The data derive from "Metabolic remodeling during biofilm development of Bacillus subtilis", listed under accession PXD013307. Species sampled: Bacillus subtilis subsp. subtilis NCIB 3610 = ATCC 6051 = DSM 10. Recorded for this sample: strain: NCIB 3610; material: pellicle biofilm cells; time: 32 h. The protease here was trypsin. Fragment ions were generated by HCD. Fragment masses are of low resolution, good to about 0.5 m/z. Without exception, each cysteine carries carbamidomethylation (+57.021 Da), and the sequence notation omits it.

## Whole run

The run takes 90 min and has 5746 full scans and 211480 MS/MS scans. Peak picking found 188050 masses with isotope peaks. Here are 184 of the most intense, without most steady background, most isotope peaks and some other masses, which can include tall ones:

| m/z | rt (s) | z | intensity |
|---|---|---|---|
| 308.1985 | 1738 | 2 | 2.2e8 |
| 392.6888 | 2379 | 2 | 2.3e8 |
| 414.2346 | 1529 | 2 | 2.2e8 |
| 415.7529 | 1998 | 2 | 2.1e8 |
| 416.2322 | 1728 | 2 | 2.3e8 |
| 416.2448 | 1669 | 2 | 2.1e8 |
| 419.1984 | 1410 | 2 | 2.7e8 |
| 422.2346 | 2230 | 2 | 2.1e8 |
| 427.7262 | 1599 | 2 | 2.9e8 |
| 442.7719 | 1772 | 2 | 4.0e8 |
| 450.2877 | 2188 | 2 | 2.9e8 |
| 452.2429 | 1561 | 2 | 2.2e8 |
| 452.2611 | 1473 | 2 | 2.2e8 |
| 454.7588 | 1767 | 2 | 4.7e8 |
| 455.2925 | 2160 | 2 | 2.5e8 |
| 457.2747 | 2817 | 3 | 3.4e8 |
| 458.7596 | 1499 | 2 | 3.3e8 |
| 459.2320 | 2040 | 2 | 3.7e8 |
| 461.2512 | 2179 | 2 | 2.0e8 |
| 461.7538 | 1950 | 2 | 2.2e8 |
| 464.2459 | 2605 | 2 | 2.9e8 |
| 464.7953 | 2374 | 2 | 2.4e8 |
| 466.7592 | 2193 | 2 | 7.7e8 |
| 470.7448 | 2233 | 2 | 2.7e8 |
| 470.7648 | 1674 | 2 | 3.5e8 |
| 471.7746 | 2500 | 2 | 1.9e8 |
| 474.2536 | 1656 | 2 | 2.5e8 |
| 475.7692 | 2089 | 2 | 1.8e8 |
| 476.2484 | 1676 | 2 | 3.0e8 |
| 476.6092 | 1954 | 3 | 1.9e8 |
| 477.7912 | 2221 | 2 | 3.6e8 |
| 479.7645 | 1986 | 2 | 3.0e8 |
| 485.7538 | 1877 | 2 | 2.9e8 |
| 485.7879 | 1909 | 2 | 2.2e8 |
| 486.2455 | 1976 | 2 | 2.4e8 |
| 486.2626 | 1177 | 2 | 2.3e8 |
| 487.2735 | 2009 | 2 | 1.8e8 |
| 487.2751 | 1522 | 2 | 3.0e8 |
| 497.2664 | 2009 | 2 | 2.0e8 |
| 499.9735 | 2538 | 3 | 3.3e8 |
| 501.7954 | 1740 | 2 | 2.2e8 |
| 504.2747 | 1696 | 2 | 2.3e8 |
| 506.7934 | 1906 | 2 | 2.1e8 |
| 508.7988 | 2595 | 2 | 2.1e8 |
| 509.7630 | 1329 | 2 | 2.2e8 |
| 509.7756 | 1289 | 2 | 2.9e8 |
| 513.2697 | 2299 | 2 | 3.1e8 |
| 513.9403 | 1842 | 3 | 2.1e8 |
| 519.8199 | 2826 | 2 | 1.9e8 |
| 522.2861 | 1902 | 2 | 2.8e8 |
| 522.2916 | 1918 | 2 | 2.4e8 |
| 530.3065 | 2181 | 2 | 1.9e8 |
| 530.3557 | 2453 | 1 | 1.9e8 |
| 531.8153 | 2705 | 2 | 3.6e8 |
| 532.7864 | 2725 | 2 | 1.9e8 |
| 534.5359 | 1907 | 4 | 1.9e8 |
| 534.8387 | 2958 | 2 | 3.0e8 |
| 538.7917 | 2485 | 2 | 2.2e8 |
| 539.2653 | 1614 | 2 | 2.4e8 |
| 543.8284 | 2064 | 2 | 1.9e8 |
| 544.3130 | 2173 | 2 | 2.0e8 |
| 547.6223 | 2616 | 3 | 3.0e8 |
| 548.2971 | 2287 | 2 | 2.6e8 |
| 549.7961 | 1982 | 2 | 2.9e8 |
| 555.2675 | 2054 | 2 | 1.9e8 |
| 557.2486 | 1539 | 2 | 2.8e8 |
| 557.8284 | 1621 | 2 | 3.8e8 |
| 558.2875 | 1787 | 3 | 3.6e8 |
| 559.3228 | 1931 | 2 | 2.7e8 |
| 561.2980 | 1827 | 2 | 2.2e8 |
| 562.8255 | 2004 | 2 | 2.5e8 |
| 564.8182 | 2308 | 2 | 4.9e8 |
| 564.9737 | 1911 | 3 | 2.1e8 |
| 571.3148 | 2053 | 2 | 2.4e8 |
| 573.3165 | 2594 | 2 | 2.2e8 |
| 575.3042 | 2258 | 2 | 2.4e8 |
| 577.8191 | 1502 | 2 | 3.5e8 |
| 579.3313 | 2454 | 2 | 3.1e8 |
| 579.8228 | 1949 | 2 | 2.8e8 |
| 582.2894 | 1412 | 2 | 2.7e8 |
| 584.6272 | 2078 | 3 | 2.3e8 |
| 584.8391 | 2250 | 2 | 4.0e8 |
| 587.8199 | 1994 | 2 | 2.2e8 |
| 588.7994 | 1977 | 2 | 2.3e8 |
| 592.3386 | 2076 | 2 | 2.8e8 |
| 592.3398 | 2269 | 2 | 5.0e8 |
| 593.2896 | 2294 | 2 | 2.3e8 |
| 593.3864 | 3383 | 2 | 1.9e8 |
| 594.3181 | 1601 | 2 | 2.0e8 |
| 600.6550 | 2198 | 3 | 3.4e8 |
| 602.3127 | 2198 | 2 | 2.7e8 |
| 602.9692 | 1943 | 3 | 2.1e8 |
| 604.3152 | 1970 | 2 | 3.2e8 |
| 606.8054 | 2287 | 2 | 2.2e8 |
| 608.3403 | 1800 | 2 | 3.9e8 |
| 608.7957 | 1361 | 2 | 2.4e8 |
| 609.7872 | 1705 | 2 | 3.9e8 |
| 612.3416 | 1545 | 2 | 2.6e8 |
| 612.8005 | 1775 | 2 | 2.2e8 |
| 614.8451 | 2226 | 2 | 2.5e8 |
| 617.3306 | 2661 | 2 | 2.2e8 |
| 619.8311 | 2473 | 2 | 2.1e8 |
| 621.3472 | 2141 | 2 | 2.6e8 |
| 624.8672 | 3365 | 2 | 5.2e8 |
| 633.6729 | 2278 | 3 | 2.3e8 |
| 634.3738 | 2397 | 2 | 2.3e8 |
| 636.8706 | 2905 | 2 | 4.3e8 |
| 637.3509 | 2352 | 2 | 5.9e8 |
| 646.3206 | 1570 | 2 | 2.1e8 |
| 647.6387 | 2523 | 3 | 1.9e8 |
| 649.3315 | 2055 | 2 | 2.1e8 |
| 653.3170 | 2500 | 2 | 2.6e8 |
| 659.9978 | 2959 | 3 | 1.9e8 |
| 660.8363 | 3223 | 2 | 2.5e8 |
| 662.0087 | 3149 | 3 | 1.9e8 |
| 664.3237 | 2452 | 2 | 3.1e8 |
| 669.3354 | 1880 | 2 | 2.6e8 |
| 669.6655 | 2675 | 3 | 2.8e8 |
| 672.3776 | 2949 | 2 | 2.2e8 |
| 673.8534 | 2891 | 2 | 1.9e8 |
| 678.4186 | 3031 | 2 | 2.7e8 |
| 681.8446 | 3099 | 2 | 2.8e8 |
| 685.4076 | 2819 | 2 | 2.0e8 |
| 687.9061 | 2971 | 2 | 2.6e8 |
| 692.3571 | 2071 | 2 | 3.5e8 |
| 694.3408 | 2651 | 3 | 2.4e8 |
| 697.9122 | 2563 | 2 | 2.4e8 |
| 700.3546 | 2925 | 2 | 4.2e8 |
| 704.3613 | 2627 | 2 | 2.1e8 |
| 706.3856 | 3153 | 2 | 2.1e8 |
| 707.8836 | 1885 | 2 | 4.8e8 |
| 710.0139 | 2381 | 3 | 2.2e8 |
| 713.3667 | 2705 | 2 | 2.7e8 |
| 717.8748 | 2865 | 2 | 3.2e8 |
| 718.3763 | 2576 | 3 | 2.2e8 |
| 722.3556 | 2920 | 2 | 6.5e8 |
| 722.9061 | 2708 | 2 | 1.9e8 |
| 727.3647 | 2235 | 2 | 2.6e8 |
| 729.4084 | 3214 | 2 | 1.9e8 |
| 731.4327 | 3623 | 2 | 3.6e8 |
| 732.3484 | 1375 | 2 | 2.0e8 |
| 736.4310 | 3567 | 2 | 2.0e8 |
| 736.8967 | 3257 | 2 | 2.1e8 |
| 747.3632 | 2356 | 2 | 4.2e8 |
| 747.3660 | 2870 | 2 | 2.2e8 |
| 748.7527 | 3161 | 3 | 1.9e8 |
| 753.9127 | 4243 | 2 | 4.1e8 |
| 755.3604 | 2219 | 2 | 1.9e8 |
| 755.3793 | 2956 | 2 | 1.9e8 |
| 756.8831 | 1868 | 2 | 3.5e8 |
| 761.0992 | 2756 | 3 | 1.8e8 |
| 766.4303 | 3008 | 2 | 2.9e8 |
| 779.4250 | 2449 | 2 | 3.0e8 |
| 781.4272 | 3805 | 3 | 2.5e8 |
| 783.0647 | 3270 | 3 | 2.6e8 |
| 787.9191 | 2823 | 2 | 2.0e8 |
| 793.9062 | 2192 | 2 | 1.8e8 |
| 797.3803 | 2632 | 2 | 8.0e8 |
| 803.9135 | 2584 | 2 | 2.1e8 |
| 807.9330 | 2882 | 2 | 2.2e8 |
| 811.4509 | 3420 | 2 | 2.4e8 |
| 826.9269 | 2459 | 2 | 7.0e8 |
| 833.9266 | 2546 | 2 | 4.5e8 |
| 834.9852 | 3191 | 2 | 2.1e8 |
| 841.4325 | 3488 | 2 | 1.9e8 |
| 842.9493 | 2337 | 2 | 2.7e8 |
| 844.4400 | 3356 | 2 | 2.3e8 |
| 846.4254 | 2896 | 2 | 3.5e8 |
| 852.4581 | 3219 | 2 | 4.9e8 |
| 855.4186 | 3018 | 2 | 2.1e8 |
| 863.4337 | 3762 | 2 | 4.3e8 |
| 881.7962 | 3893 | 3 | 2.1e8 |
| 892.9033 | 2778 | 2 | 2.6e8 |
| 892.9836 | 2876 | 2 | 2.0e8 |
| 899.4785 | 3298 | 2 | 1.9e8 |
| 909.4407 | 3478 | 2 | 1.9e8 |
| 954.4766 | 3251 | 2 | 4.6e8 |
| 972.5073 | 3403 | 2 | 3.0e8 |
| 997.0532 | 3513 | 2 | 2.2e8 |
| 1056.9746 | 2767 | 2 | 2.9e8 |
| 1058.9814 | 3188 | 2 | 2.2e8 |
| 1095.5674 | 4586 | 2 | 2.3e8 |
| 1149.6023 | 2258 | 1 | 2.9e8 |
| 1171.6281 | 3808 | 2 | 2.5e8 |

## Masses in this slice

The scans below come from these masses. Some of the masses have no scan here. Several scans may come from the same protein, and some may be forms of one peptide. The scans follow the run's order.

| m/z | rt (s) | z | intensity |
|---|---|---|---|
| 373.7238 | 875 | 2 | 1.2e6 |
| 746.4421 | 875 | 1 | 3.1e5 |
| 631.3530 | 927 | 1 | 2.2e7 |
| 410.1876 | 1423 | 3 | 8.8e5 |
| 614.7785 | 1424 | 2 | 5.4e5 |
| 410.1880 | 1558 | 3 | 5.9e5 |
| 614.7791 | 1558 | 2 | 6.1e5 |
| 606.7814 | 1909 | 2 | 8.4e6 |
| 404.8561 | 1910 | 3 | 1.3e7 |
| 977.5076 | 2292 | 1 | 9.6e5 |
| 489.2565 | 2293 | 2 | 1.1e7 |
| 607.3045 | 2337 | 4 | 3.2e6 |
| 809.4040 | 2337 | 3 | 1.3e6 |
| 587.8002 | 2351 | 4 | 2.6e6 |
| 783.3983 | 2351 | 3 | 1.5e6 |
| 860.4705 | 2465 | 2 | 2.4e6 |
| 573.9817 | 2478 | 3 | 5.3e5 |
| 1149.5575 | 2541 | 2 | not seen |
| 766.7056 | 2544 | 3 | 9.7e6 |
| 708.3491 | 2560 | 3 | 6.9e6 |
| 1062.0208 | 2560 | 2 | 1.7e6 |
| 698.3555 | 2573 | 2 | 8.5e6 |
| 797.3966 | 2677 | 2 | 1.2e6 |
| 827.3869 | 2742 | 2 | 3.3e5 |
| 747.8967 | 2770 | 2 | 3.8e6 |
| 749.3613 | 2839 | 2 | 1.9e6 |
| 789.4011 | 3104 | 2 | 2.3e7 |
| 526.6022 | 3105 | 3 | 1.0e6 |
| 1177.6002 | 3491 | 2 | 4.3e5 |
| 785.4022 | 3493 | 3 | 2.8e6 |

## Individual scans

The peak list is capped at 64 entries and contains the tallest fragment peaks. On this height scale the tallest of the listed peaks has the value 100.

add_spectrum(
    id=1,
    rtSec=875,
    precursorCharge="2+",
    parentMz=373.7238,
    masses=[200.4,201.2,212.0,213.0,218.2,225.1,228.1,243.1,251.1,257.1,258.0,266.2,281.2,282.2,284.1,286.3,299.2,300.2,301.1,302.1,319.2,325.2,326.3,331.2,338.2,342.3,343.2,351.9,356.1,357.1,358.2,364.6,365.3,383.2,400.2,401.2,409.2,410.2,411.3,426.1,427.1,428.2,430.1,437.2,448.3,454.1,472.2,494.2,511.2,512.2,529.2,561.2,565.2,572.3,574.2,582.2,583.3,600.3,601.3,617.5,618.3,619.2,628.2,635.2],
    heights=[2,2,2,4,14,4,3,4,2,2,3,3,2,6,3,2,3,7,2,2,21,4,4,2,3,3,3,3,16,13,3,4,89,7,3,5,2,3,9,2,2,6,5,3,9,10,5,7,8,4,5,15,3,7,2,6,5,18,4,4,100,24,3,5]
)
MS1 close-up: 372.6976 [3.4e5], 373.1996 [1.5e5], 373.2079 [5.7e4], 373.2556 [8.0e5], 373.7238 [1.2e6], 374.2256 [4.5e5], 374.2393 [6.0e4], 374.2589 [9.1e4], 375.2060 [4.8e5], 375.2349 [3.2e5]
Peak annotations:
y2	218.2
y3	319.2
y4	448.3
y5	561.2
y6	618.3
b3	299.2
b4	428.2
b5	529.2
b6	600.3
y4-H2O	430.1
b3-NH3	282.2
b4-H2O	410.2
b4-NH3	411.3
b5-H2O	511.2
b6-H2O	582.2
y6 13C	619.2
Top candidate: KGLETAK
Assignment confidence: 99%
Source protein: Xylose isomerase (xylA, P0CI80)

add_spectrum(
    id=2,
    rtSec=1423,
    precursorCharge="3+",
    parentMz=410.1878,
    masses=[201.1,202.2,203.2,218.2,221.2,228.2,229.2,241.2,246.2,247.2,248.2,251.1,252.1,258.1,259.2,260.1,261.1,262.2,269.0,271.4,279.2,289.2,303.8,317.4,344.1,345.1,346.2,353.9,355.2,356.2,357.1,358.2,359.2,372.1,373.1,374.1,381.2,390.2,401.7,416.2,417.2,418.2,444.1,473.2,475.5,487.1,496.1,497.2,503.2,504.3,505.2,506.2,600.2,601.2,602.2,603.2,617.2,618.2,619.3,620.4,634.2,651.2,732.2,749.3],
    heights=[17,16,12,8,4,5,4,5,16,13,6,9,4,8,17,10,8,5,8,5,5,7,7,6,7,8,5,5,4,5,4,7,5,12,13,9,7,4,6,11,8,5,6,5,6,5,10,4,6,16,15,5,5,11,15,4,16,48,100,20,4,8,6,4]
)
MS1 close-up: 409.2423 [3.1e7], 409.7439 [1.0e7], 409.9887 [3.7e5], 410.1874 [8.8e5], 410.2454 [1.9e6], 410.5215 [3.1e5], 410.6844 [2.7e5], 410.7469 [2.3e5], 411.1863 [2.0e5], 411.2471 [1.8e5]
Peak annotations:
y2	218.2
y3	381.2
y4	496.1
b2	279.2
b3	416.2
b5	634.2
y2-NH3	201.1
a2	251.1
y4 13C	497.2
Top candidate: FMHM[+15.9949]AVDYAK
Assignment confidence: 90%
Source protein: Xylose isomerase (xylA, P0CI80)

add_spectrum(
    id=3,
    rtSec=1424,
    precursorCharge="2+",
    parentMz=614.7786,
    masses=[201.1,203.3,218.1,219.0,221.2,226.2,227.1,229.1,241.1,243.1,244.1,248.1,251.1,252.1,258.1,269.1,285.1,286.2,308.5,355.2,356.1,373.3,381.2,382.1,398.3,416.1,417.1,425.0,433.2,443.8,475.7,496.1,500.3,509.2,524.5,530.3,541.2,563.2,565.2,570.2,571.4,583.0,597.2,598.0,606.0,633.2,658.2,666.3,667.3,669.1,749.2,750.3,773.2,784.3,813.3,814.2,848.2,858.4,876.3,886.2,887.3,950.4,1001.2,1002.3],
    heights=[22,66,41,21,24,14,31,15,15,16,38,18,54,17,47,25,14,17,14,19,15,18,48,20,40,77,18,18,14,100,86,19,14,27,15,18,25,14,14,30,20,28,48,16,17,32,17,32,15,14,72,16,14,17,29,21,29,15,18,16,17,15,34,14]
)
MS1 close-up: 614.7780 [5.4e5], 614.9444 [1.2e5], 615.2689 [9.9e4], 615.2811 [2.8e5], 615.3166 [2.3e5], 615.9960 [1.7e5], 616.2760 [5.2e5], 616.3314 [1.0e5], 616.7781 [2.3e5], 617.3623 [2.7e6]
The same neutral mass as scan 2, in a different charge state and at about the same time. The peaks in common include scan 2's b3, y2, y3 and y4.
Peak annotations:
y2	218.1
y3	381.2
y4	496.1
y6	666.3
y7	813.3
y8	950.4
y8²⁺	475.7
y9²⁺	541.2
b3	416.1
b4	563.2
b7	848.2
a2	251.1
parent-H2O²⁺	606.0
b3 13C	417.1
y6 13C	667.3
Top candidate: FMHM[+15.9949]AVDYAK
Assignment confidence: 99%
Source protein: Xylose isomerase (xylA, P0CI80)

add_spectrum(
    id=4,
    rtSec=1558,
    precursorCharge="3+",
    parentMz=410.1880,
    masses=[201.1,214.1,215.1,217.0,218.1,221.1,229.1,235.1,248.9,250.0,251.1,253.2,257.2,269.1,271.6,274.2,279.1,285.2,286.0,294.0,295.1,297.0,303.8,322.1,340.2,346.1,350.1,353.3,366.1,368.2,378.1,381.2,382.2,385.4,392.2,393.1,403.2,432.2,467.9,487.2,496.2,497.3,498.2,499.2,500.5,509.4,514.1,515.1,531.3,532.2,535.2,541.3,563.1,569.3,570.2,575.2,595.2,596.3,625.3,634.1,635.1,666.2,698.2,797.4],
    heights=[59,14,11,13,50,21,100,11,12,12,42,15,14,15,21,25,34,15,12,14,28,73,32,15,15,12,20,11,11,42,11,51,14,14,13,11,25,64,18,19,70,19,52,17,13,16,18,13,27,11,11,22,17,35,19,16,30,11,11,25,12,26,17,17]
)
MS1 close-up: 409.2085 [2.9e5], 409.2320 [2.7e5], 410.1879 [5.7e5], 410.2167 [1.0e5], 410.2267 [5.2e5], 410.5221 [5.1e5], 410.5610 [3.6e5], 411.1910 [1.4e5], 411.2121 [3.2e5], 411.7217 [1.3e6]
Same neutral mass as scan 3, in a different charge state, but 2 min later. A modification may sit on another residue here, which would move the fragments between the two sites. The peaks in common include that scan's b4, y2, y3, y4, y6 and y9²⁺.
Peak annotations:
y2	218.1
y3	381.2
y4	496.2
y5	595.2
y6	666.2
y7	797.4
y8²⁺	467.9
y9²⁺	541.3
b2	295.1
b3	432.2
b4	563.1
b5	634.1
y3 13C	382.2
y4 13C	497.3
y5 13C	596.3
b5 13C	635.1
Top candidate: FM[+15.9949]HMAVDYAK
Assignment confidence: 98%
Source protein: Xylose isomerase (xylA, P0CI80)

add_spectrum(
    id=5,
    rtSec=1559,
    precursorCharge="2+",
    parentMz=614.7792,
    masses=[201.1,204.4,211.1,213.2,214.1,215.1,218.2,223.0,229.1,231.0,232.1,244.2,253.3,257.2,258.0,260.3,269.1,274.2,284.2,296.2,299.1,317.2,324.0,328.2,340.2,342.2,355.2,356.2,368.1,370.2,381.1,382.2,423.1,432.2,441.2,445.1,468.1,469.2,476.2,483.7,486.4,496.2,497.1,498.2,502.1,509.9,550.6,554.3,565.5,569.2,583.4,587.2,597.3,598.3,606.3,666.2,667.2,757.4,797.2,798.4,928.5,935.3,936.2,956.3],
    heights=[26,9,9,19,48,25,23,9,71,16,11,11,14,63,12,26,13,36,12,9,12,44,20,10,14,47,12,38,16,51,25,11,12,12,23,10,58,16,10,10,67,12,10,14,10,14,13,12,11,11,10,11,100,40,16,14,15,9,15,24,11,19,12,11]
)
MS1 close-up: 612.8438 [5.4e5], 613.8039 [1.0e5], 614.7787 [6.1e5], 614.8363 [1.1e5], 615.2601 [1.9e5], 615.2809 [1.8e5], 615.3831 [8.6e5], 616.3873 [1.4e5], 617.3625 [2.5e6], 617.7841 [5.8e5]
The same precursor as scan 3, but 2 min later. A modification may sit on another residue here, which would move the fragments between the two sites. Recurring here: scan 3's y2, y3, y4 and y6.
Peak annotations:
y2	218.2
y3	381.1
y4	496.2
y6	666.2
y7	797.2
y8²⁺	468.1
b3	432.2
y2-NH3	201.1
Top candidate: FM[+15.9949]HMAVDYAK
Assignment confidence: 90%
Source protein: Xylose isomerase (xylA, P0CI80)

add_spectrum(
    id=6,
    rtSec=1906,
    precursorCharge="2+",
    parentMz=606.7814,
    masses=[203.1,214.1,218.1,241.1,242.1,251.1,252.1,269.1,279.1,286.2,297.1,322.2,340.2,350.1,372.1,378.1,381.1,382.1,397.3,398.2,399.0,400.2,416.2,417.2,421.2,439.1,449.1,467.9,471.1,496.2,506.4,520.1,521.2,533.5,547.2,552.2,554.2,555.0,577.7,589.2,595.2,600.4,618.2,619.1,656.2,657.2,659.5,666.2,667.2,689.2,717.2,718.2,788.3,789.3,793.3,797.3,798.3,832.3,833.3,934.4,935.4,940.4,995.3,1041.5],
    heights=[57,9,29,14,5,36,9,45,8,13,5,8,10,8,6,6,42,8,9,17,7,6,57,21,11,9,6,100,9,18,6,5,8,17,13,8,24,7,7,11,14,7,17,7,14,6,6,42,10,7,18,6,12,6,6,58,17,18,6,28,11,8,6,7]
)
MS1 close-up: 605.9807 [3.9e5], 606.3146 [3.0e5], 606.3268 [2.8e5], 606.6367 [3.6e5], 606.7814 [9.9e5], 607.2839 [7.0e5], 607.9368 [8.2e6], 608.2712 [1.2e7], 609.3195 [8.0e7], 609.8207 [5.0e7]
Relative to scan 2, this peptide measures about 15.99 Da lighter. Shared peaks include that scan's b2, b3, y2, y3 and y4. Moved by the same mass: scan 2's b5 to 618.2.
Peak annotations:
y2	218.1
y3	381.1
y4	496.2
y5	595.2
y6	666.2
y7	797.3
y8	934.4
y8²⁺	467.9
b2	279.1
b3	416.2
b4	547.2
b5	618.2
b6	717.2
b7	832.3
b8	995.3
b3-H2O	398.2
a2	251.1
y3 13C	382.1
b3 13C	417.2
b5 13C	619.1
y6 13C	667.2
b6 13C	718.2
y7 13C	798.3
b7 13C	833.3
y8 13C	935.4
Top candidate: FMHMAVDYAK
Assignment confidence: 99%
Source protein: Xylose isomerase (xylA, P0CI80)

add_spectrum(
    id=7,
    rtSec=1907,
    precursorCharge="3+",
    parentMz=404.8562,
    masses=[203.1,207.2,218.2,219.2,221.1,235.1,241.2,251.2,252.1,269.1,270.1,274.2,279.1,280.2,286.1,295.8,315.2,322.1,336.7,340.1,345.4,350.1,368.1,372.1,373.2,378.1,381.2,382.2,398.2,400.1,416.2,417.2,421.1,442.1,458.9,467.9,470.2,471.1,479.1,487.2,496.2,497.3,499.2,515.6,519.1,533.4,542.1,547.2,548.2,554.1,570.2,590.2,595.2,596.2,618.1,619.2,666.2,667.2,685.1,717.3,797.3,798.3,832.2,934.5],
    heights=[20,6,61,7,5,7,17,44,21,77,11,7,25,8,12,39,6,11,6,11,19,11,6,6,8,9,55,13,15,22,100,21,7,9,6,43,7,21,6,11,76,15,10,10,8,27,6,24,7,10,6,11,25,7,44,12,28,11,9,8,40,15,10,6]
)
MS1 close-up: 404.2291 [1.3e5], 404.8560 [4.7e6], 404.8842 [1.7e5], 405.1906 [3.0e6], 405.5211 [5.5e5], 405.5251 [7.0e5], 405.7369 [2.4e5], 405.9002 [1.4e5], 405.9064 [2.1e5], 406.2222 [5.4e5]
The same neutral mass as scan 6, in a different charge state and at about the same time. The peaks in common include scan 6's y2, y3, y4, y5, y6, y7, y8 and y8²⁺.
Peak annotations:
y2	218.2
y3	381.2
y4	496.2
y5	595.2
y6	666.2
y7	797.3
y8	934.5
y8²⁺	467.9
y9²⁺	533.4
b2	279.1
b3	416.2
b4	547.2
b4²⁺	274.2
b5	618.1
b6	717.3
b7	832.2
y4-NH3	479.1
b3-H2O	398.2
a2	251.2
y3 13C	382.2
b3 13C	417.2
y4 13C	497.3
b4 13C	548.2
y5 13C	596.2
b5 13C	619.2
y6 13C	667.2
y7 13C	798.3
Top candidate: FMHMAVDYAK
Assignment confidence: 99%
Source protein: Xylose isomerase (xylA, P0CI80)

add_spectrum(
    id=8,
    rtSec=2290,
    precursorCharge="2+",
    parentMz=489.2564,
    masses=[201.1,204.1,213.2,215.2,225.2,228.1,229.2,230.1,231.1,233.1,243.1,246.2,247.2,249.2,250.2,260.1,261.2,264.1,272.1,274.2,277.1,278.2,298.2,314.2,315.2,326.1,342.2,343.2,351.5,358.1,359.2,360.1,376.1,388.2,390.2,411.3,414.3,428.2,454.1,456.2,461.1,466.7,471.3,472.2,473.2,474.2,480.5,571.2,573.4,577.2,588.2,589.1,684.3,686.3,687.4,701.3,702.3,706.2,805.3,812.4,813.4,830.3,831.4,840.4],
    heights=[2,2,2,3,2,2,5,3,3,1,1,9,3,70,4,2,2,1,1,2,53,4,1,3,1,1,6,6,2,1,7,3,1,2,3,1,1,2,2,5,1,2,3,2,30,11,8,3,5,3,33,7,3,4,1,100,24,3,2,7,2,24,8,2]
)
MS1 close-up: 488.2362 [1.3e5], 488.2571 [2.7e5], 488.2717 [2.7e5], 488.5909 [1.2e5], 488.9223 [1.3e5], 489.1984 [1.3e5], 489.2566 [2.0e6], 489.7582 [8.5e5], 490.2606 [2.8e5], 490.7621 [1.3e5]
Peak annotations:
y2	246.2
y3	359.2
y4	473.2
y5	588.2
y6	701.3
y7	830.3
b2	277.1
b3	390.2
y2-H2O	228.1
y4-NH3	456.2
y5-NH3	571.2
y6-NH3	684.3
y7-H2O	812.4
a2	249.2
y4 13C	474.2
y5 13C	589.1
y6 13C	702.3
y7 13C	831.4
Top candidate: FELDNLAR
Assignment confidence: 99%
Source protein: Xylose isomerase (xylA, P0CI80)

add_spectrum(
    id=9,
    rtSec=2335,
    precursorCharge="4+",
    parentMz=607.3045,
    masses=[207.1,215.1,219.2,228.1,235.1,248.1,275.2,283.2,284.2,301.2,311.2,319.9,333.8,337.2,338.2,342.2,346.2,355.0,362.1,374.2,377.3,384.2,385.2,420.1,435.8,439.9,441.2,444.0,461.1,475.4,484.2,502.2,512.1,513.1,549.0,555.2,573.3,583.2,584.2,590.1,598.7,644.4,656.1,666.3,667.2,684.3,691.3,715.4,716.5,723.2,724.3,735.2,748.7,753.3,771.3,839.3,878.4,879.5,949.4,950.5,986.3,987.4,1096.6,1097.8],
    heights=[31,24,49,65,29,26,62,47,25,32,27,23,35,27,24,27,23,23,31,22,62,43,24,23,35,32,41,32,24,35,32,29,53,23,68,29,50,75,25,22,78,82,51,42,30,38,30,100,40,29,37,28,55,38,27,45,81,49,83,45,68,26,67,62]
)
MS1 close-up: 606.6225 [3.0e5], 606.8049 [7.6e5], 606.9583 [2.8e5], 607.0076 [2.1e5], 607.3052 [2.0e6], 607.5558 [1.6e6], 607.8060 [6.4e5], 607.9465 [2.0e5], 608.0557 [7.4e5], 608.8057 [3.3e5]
Peak annotations:
y2	275.2
y3	374.2
y4	502.2
y5	573.3
y6	644.4
y7	715.4
y8	878.4
y9	949.4
y9²⁺	475.4
y10	1096.6
y11²⁺	598.7
y12²⁺	656.1
y13²⁺	691.3
y14²⁺	748.7
b3	384.2
b4	441.2
b5	512.1
b6	583.2
b7	684.3
b8	771.3
b8-H2O	753.3
a2	219.2
a6 or y5-H2O	555.2
b13²⁺ or b7-H2O	666.3
b5 13C	513.1
b6 13C	584.2
y7 13C	716.5
y8 13C	879.5
y9 13C	950.5
Top candidate: FVHGAATSCNADVFAYAAAQVKK
Assignment confidence: 99%
Source protein: Xylose isomerase (xylA, P0CI80)

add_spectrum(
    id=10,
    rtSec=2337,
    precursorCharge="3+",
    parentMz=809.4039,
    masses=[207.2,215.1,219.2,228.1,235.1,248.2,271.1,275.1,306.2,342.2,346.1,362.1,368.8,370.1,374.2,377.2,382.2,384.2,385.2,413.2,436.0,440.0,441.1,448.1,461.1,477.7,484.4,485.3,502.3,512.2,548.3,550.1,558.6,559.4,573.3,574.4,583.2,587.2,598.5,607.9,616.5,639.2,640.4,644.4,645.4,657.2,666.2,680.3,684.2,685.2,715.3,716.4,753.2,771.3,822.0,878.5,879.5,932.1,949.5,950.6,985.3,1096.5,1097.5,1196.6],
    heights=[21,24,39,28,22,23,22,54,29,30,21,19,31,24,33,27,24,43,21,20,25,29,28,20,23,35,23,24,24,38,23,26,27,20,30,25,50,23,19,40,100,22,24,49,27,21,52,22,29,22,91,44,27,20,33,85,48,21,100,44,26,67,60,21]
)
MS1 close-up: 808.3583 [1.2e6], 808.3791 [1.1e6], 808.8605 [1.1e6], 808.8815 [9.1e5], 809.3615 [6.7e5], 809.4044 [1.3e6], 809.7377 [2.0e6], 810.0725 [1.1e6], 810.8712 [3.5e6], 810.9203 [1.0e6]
Same neutral mass as scan 9, in a different charge state and at about the same time. The peaks in common include scan 9's y4, y5, y6, y7, y8, y9, y10 and y11²⁺.
Peak annotations:
y2	275.1
y3	374.2
y4	502.3
y5	573.3
y6	644.4
y7	715.3
y8	878.5
y9	949.5
y10	1096.5
y11²⁺	598.5
y18³⁺	639.2
b3	384.2
b5	512.2
b6	583.2
b7	684.2
b8	771.3
b11²⁺	558.6
b12²⁺	616.5
b8-H2O	753.2
a2	219.2
a4	413.2
b13²⁺ or b7-H2O	666.2
y6 13C	645.4
y7 13C	716.4
y8 13C	879.5
y9 13C	950.6
Top candidate: FVHGAATSCNADVFAYAAAQVKK
Assignment confidence: 99%
Source protein: Xylose isomerase (xylA, P0CI80)

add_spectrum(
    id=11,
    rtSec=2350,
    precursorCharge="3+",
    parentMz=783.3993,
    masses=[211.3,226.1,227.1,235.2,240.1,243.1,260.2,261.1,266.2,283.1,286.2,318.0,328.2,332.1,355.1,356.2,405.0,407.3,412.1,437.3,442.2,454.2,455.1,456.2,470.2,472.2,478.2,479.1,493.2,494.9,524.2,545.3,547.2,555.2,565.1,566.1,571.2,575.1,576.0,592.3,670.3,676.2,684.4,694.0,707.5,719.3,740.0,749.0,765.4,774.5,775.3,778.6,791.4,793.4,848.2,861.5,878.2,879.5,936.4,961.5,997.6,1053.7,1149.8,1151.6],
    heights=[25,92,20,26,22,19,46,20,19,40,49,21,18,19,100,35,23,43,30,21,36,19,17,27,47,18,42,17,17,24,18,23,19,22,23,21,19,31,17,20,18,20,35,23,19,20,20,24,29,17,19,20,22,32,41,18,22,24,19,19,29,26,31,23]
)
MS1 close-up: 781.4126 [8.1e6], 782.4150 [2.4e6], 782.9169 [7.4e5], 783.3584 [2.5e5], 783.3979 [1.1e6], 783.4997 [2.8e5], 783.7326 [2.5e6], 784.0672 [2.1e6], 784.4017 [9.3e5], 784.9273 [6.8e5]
Peak annotations:
y2	260.2
y3	407.3
y4	478.2
y7	793.4
y11	1151.6
y15²⁺	848.2
y18²⁺	997.6
b2	226.1
b3	355.1
b7	791.4
b12²⁺	707.5
b16²⁺	879.5
b17²⁺	936.4
b3 13C	356.2
y4 13C	479.1
Top candidate: PKEPTTHQYDTDAATTIAFLK
Assignment confidence: 99%
Source protein: Xylose isomerase (xylA, P0CI80)

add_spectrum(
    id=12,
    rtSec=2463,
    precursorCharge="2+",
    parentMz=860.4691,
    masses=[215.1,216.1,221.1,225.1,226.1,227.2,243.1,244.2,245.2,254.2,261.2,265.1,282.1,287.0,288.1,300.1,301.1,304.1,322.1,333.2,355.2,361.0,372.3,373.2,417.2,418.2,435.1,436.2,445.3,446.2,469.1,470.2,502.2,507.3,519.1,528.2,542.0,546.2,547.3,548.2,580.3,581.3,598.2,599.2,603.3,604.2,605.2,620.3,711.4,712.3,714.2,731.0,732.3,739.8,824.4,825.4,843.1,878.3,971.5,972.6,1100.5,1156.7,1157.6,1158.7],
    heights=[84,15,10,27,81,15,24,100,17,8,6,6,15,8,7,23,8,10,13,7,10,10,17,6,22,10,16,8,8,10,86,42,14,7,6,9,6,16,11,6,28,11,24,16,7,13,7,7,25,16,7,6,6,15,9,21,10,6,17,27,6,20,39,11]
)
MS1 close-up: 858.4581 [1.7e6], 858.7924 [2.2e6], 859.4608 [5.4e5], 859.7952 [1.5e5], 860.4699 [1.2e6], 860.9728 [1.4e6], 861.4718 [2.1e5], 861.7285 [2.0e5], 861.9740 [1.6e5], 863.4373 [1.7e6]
Peak annotations:
y2	244.2
y3	372.3
y4	469.1
y5	598.2
y6	711.4
y7	824.4
y8	971.5
y10	1156.7
b2	243.1
b3	300.1
y2-H2O	226.1
y3-NH3	355.2
y5-H2O	580.3
y11-H2O²⁺	620.3
b2-H2O	225.1
b3-H2O	282.1
b4-H2O	445.3
b5-H2O	546.2
b6-H2O	603.3
b7-NH3	732.3
b8-H2O	878.3
a2	215.1
a4	435.1
y3 13C	373.2
y5-H2O 13C	581.3
Top candidate: EIGYTGQFLIEPKPK
Assignment confidence: 99%
Source protein: Xylose isomerase (xylA, P0CI80)

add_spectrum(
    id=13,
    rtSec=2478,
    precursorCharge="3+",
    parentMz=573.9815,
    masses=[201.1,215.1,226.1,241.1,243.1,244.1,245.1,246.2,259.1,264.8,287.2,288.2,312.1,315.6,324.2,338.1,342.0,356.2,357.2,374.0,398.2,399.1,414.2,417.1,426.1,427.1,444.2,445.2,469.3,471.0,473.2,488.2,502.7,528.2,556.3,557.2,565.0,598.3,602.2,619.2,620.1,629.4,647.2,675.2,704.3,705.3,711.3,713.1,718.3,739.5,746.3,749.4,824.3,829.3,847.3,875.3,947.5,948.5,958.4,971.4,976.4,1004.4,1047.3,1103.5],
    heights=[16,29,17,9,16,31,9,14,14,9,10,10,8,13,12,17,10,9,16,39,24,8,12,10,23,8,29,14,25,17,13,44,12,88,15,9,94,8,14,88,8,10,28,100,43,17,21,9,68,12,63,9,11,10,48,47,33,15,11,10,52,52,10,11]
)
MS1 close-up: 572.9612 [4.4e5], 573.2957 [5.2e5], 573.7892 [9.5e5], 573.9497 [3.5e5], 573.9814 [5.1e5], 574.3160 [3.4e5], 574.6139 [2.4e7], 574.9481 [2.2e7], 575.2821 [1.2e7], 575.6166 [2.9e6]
The same neutral mass as scan 12, at another charge and at about the same time. Recurring here: that scan's b2, y2, y4, y5, y7 and y8.
Peak annotations:
y2	244.1
y4	469.3
y5	598.3
y6²⁺	356.2
y7	824.3
y8	971.4
y11²⁺	629.4
y13²⁺	739.5
b2	243.1
b7	749.4
b12²⁺	675.2
a2	215.1
y6 or y12²⁺	711.3
Top candidate: EIGYTGQFLIEPKPK
Assignment confidence: 90%
Source protein: Xylose isomerase (xylA, P0CI80)

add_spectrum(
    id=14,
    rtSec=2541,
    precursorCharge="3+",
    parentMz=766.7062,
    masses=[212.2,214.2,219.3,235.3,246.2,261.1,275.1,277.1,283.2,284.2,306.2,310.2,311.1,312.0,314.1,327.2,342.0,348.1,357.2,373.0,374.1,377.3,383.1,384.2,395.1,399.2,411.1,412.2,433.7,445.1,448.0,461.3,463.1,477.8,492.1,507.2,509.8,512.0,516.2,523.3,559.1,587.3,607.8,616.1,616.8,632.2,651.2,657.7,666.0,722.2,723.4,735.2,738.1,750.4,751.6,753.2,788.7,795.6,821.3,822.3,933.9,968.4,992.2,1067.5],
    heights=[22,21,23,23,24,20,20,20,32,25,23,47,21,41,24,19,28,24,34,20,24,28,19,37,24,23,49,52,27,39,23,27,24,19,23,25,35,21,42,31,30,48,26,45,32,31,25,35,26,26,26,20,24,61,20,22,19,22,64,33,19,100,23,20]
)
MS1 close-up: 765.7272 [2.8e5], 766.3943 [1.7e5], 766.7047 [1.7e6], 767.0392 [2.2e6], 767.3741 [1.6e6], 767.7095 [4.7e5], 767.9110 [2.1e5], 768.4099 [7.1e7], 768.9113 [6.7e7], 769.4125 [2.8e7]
Compared with scan 9, this peptide measures about 128.09 Da lighter. Shared peaks include scan 9's b3. Moved by the same mass: that scan's y4 to 374.1 (y3 here), y5 to 445.1 (y4 here), y6 to 516.2 (y5 here), y7 to 587.3 (y6 here), y8 to 750.4 (y7 here).
Peak annotations:
y3	374.1
y4	445.1
y5	516.2
y6	587.3
y7	750.4
y8	821.3
y8²⁺	411.1
y9	968.4
y10	1067.5
b3	384.2
b10²⁺	523.3
b11²⁺	559.1
b12²⁺	616.1
b13²⁺	666.0
y3-NH3	357.2
b8-H2O	753.2
y8 13C	822.3
Top candidate: FVHGAATSCNADVFAYAAAQVK
Assignment confidence: 99%
Source protein: Xylose isomerase (xylA, P0CI80)

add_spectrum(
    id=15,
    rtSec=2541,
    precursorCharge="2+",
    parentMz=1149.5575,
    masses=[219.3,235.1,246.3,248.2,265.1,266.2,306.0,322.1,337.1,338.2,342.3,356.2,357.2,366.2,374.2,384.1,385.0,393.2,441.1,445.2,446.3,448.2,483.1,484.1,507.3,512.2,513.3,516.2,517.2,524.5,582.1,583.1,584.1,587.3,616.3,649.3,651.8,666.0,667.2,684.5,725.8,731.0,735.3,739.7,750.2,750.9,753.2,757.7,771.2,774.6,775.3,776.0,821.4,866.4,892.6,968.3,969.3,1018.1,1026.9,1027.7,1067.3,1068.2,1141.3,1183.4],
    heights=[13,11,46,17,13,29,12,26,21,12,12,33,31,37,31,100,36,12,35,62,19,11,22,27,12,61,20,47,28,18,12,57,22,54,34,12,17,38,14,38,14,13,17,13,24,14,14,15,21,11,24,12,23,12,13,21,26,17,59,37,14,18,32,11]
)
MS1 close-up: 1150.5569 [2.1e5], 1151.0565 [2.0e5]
Same neutral mass as scan 14, in a different charge state and at about the same time. Shared peaks include that scan's b12²⁺, b13²⁺, y3, y4, y5, y6, y8 and y9.
Peak annotations:
y2	246.3
y3	374.2
y4	445.2
y5	516.2
y6	587.3
y8	821.4
y9	968.3
y13²⁺	684.5
b3	384.1
b4	441.1
b5	512.2
b6	583.1
b8	771.2
b12²⁺	616.3
b13²⁺	666.0
b3-H2O	366.2
a3	356.2
y20²⁺ or b20²⁺	1026.9
b3 13C	385.0
y4 13C	446.3
b5 13C	513.3
b6 13C	584.1
Top candidate: FVHGAATSCNADVFAYAAAQVK
Assignment confidence: 99%
Source protein: Xylose isomerase (xylA, P0CI80)

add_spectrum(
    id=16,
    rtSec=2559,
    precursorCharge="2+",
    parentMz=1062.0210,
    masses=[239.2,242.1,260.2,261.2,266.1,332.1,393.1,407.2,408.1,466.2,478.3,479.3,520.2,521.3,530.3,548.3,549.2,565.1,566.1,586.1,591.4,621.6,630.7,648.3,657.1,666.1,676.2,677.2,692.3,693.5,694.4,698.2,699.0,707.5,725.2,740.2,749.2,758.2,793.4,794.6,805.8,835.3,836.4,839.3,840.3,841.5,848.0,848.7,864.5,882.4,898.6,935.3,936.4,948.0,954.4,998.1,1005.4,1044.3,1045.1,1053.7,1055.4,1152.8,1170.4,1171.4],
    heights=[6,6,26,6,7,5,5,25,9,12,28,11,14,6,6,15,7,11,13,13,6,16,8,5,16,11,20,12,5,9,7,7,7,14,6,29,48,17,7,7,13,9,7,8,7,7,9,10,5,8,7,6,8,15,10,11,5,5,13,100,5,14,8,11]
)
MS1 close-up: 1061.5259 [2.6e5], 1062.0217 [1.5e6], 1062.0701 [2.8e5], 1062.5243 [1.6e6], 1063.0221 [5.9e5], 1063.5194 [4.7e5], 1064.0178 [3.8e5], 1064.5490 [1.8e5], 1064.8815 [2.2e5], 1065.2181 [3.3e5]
Compared with scan 11, this peptide measures about 225.15 Da lighter. The peaks in common include scan 11's y2, y3, y4, y7 and y15²⁺. Shifted by that mass: that scan's b7 to 566.1 (b5 here).
Peak annotations:
y2	260.2
y3	407.2
y4	478.3
y5	591.4
y6	692.3
y7	793.4
y8	864.5
y15²⁺	848.0
y16²⁺	898.6
b5	566.1
y2-H2O	242.1
b5-H2O	548.3
b6-H2O	676.2
b7-H2O	839.3
b8-H2O	954.4
b9-H2O	1055.4
b10-H2O	1170.4
b10-NH3	1171.4
y3 13C	408.1
y4 13C	479.3
b5-H2O 13C	549.2
Top candidate: EPTTHQYDTDAATTIAFLK
Assignment confidence: 99%
Source protein: Xylose isomerase (xylA, P0CI80)

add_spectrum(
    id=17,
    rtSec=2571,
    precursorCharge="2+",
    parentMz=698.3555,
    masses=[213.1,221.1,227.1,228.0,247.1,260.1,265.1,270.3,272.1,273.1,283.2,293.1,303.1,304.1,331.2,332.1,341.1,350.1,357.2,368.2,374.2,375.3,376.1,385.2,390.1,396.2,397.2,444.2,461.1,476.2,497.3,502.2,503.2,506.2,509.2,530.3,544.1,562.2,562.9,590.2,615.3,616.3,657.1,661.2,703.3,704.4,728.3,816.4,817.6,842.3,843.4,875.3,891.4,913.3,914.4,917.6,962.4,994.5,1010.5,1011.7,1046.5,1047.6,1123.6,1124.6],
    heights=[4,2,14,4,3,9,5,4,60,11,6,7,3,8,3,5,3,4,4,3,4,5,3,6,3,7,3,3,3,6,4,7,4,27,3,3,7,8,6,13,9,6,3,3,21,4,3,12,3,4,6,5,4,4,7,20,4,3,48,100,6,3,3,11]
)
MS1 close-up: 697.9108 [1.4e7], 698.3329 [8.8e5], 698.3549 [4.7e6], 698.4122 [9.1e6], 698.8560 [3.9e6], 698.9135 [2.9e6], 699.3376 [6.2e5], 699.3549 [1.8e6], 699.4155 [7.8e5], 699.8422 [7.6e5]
Peak annotations:
y2	260.1
y3	375.3
y4	476.2
y5	590.2
y6	703.3
y7	816.4
y8	917.6
y9	1046.5
b3	350.1
y3-H2O	357.2
b3-H2O	332.1
b4-H2O	461.1
b5-H2O	562.2
y6 13C	704.4
y9 13C	1047.6
Top candidate: EGYETLLNTDLK
Assignment confidence: 99%
Source protein: Xylose isomerase (xylA, P0CI80)

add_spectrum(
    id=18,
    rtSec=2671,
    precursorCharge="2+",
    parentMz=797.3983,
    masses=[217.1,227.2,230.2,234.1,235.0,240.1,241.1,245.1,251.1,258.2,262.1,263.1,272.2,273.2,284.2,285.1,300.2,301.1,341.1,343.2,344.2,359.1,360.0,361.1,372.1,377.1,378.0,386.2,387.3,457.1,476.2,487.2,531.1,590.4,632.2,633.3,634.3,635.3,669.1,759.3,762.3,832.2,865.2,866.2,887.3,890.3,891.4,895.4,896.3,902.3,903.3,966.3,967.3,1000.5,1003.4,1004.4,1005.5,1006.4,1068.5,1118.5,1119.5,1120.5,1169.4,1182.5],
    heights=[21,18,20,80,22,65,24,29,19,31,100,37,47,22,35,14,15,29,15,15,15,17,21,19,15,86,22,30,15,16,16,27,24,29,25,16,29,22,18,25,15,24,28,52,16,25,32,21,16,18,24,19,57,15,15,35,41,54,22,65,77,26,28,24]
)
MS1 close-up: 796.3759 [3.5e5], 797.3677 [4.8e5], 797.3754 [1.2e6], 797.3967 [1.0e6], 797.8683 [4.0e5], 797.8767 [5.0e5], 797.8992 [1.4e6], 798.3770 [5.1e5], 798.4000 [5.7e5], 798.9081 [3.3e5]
Peak annotations:
y2	272.2
y3	386.2
y4	487.2
y5	634.3
y7	895.4
y8	966.3
b2	227.2
y7 13C	896.3
Top candidate: LLWNTANM[+15.9949]FTNPR
Assignment confidence: 90%
Source protein: Xylose isomerase (xylA, P0CI80)

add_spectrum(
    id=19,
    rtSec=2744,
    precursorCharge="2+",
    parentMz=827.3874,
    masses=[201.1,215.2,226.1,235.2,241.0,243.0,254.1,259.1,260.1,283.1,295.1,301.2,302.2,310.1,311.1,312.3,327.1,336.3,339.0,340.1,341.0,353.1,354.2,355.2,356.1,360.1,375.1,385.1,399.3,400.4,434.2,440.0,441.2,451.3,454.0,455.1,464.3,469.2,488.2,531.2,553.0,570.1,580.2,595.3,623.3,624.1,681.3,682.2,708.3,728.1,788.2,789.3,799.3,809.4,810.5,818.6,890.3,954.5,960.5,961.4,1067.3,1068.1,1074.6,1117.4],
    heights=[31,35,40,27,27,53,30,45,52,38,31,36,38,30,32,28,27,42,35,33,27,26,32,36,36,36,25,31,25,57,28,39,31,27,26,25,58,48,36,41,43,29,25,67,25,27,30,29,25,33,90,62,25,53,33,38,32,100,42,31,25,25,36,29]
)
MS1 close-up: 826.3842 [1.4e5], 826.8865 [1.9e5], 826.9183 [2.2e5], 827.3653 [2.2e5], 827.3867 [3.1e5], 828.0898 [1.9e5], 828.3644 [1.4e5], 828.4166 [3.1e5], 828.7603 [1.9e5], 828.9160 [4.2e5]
Peak annotations:
y2	260.1
y4	464.3
y5	595.3
y6	708.3
y8	954.5
y9	1067.3
b3-H2O	327.1
b5-NH3	570.1
parent-H2O²⁺	818.6
Top candidate: ETNQNLDMIMGM[+15.9949]IK
Assignment confidence: 85%
Also possible: other (15%)
Source protein: Xylose isomerase (xylA, P0CI80)

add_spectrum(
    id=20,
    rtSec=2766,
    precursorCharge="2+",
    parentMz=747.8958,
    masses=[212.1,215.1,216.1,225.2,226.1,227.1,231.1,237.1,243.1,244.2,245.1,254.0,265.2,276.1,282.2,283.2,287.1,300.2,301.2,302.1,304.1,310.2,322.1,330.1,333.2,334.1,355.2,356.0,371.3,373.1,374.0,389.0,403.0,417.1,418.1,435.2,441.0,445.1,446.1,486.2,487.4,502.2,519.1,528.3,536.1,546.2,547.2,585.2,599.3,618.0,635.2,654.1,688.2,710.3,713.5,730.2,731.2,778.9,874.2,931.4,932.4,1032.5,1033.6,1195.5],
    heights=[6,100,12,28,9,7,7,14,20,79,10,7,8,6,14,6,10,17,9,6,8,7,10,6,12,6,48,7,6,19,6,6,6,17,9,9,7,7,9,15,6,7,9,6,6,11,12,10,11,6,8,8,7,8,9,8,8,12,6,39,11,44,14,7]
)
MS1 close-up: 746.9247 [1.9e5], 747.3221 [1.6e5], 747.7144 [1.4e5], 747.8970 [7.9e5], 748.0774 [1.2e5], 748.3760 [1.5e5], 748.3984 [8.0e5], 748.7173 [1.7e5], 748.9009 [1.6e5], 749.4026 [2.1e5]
Compared with scan 13, this peptide measures about 225.15 Da lighter. The peaks in common include that scan's b2 and y2. Shifted by that mass: scan 13's y5 to 373.1 (y3 here), y7 to 599.3 (y5 here).
Peak annotations:
y2	244.2
y3	373.1
y4	486.2
y5	599.3
y8	931.4
y9	1032.5
y10	1195.5
b2	243.1
b3	300.2
y3-H2O	355.2
b2-H2O	225.2
b3-H2O	282.2
b4-H2O	445.1
b5-H2O	546.2
b5-NH3	547.2
b7-H2O	731.2
a2	215.1
a4	435.2
y3 13C	374.0
y4 13C	487.4
y8 13C	932.4
y9 13C	1033.6
Top candidate: EIGYTGQFLIEPK
Assignment confidence: 99%
Source protein: Xylose isomerase (xylA, P0CI80)

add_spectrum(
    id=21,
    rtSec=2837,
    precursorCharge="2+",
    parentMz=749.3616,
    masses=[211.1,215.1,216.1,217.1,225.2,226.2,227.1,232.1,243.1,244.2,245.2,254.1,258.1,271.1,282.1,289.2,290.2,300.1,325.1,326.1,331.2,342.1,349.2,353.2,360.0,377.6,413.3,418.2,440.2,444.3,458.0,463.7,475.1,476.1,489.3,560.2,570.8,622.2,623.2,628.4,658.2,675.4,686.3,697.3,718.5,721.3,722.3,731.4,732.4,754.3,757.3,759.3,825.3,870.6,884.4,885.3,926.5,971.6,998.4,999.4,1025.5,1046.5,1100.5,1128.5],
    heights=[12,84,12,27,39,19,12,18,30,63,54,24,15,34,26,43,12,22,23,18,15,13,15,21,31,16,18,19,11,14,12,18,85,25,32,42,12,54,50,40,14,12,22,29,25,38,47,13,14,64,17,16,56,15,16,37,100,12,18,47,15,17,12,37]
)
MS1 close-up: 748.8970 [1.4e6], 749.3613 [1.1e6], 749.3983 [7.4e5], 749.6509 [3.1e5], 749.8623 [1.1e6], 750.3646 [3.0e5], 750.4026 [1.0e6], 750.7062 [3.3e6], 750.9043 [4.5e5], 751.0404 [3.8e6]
Peak annotations:
y2	232.1
y3	289.2
y4	475.1
y5	622.2
y6	721.3
y7	884.4
y8	998.4
y11²⁺	628.4
b2	243.1
b3	300.1
y3-H2O	271.1
b3-H2O	282.1
b4-H2O	353.2
b7-H2O	759.3
a2	215.1
y4 13C	476.1
Top candidate: ELGAENYVFWGGR
Assignment confidence: 99%
Source protein: Xylose isomerase (xylA, P0CI80)

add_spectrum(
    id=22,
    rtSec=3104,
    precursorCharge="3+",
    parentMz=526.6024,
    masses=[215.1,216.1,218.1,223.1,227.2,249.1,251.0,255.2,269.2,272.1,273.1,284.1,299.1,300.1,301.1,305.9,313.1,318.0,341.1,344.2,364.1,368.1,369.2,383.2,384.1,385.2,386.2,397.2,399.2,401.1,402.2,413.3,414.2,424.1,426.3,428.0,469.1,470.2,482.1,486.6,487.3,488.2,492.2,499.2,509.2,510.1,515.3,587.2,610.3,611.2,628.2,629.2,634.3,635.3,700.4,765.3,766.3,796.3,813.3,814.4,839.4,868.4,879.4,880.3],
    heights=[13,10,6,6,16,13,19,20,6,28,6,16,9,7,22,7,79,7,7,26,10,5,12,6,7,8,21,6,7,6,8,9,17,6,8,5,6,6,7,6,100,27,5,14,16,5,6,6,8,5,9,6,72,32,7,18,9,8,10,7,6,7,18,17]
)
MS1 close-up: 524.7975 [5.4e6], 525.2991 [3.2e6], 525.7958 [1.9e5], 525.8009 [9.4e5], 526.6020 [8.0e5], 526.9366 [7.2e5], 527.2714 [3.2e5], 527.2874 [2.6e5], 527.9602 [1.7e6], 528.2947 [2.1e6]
Against scan 18, the neutral mass is about 16.00 Da lighter. Recurring here: that scan's b2, y2, y3, y4 and y5. Moved by the same mass: scan 18's y7 to 879.4.
Peak annotations:
y2	272.1
y3	386.2
y4	487.3
y5	634.3
y6	765.3
y6²⁺	383.2
y7	879.4
b2	227.2
b3	413.3
b5	628.2
b7	813.3
y3-NH3	369.2
y4-NH3	470.2
b4-H2O	509.2
b5-H2O	610.3
b7-NH3	796.3
a3	385.2
y4 13C	488.2
b4-H2O 13C	510.1
y5 13C	635.3
y6 13C	766.3
b7 13C	814.4
Top candidate: LLWNTANMFTNPR
Assignment confidence: 99%
Source protein: Xylose isomerase (xylA, P0CI80)

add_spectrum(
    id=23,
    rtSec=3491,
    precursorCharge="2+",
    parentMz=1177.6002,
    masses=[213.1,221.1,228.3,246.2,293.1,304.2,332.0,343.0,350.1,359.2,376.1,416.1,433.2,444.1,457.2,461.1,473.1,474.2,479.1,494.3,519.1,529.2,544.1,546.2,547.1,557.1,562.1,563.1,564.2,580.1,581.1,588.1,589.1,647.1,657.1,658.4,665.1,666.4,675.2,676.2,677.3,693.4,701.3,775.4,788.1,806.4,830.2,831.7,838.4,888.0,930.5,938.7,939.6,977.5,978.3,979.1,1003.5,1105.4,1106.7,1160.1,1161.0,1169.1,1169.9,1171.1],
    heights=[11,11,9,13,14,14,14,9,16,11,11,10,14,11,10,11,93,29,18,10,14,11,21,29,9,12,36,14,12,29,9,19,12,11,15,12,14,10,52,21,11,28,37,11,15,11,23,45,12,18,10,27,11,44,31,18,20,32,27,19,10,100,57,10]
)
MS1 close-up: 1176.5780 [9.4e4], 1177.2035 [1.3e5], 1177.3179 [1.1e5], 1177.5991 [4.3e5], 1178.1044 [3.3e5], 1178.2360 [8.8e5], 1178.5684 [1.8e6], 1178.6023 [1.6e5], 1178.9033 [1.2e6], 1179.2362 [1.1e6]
Compared with scan 8, the neutral mass is about 1376.69 Da heavier. Shared peaks include scan 8's y2, y3, y4, y5, y6 and y7.
Peak annotations:
y2	246.2
y3	359.2
y4	473.1
y5	588.1
y6	701.3
y7	830.2
y8	977.5
y9	1105.4
y14²⁺	831.7
y15²⁺	888.0
b3	350.1
b4	479.1
b5	580.1
b6	693.4
b7	806.4
b3-H2O	332.0
b4-H2O	461.1
b5-H2O	562.1
b6-H2O	675.2
a6	665.1
b9-H2O or y17²⁺	1003.5
y4 13C	474.2
b5-H2O 13C	563.1
b5 13C	581.1
b6-H2O 13C	676.2
y8 13C	978.3
Top candidate: EGYETLLNTDLKFELDNLAR
Assignment confidence: 99%
Source protein: Xylose isomerase (xylA, P0CI80)

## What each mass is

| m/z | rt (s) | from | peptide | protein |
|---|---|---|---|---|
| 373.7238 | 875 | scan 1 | KGLETAK | xylA |
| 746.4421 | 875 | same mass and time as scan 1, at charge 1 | KGLETAK | xylA |
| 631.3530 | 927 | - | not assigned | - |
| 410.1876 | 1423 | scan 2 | FMHM[+15.9949]AVDYAK | xylA |
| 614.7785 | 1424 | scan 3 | FMHM[+15.9949]AVDYAK | xylA |
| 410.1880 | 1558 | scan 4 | FM[+15.9949]HMAVDYAK | xylA |
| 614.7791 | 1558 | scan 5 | FM[+15.9949]HMAVDYAK | xylA |
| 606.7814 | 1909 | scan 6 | FMHMAVDYAK | xylA |
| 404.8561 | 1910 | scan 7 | FMHMAVDYAK | xylA |
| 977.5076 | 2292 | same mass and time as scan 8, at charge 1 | FELDNLAR | xylA |
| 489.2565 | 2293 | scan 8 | FELDNLAR | xylA |
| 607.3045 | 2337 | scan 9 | FVHGAATSCNADVFAYAAAQVKK | xylA |
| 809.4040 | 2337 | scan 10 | FVHGAATSCNADVFAYAAAQVKK | xylA |
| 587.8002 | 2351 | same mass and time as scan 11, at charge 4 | PKEPTTHQYDTDAATTIAFLK | xylA |
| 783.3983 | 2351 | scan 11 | PKEPTTHQYDTDAATTIAFLK | xylA |
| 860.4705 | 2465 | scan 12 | EIGYTGQFLIEPKPK | xylA |
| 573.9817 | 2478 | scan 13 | EIGYTGQFLIEPKPK | xylA |
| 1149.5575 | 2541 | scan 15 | FVHGAATSCNADVFAYAAAQVK | xylA |
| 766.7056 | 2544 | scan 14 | FVHGAATSCNADVFAYAAAQVK | xylA |
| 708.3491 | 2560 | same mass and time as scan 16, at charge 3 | EPTTHQYDTDAATTIAFLK | xylA |
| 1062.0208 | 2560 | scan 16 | EPTTHQYDTDAATTIAFLK | xylA |
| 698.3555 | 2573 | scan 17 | EGYETLLNTDLK | xylA |
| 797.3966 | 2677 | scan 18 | LLWNTANM[+15.9949]FTNPR | xylA |
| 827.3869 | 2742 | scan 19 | ETNQNLDMIMGM[+15.9949]IK | xylA |
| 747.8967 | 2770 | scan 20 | EIGYTGQFLIEPK | xylA |
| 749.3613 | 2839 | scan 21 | ELGAENYVFWGGR | xylA |
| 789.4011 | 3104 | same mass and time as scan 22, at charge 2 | LLWNTANMFTNPR | xylA |
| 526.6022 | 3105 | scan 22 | LLWNTANMFTNPR | xylA |
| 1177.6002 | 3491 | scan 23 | EGYETLLNTDLKFELDNLAR | xylA |
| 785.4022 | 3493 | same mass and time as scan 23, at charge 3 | EGYETLLNTDLKFELDNLAR | xylA |

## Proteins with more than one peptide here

- Scans 1, 2, 3, 4, 5, 6, 7, 8, 9, 10, 11, 12, 13, 14, 15, 16, 17, 18, 19, 20, 21, 22 and 23: 14 peptides of Xylose isomerase (xylA, P0CI80). These scans cover residues 120-133 and 143-261 of its 445 residues.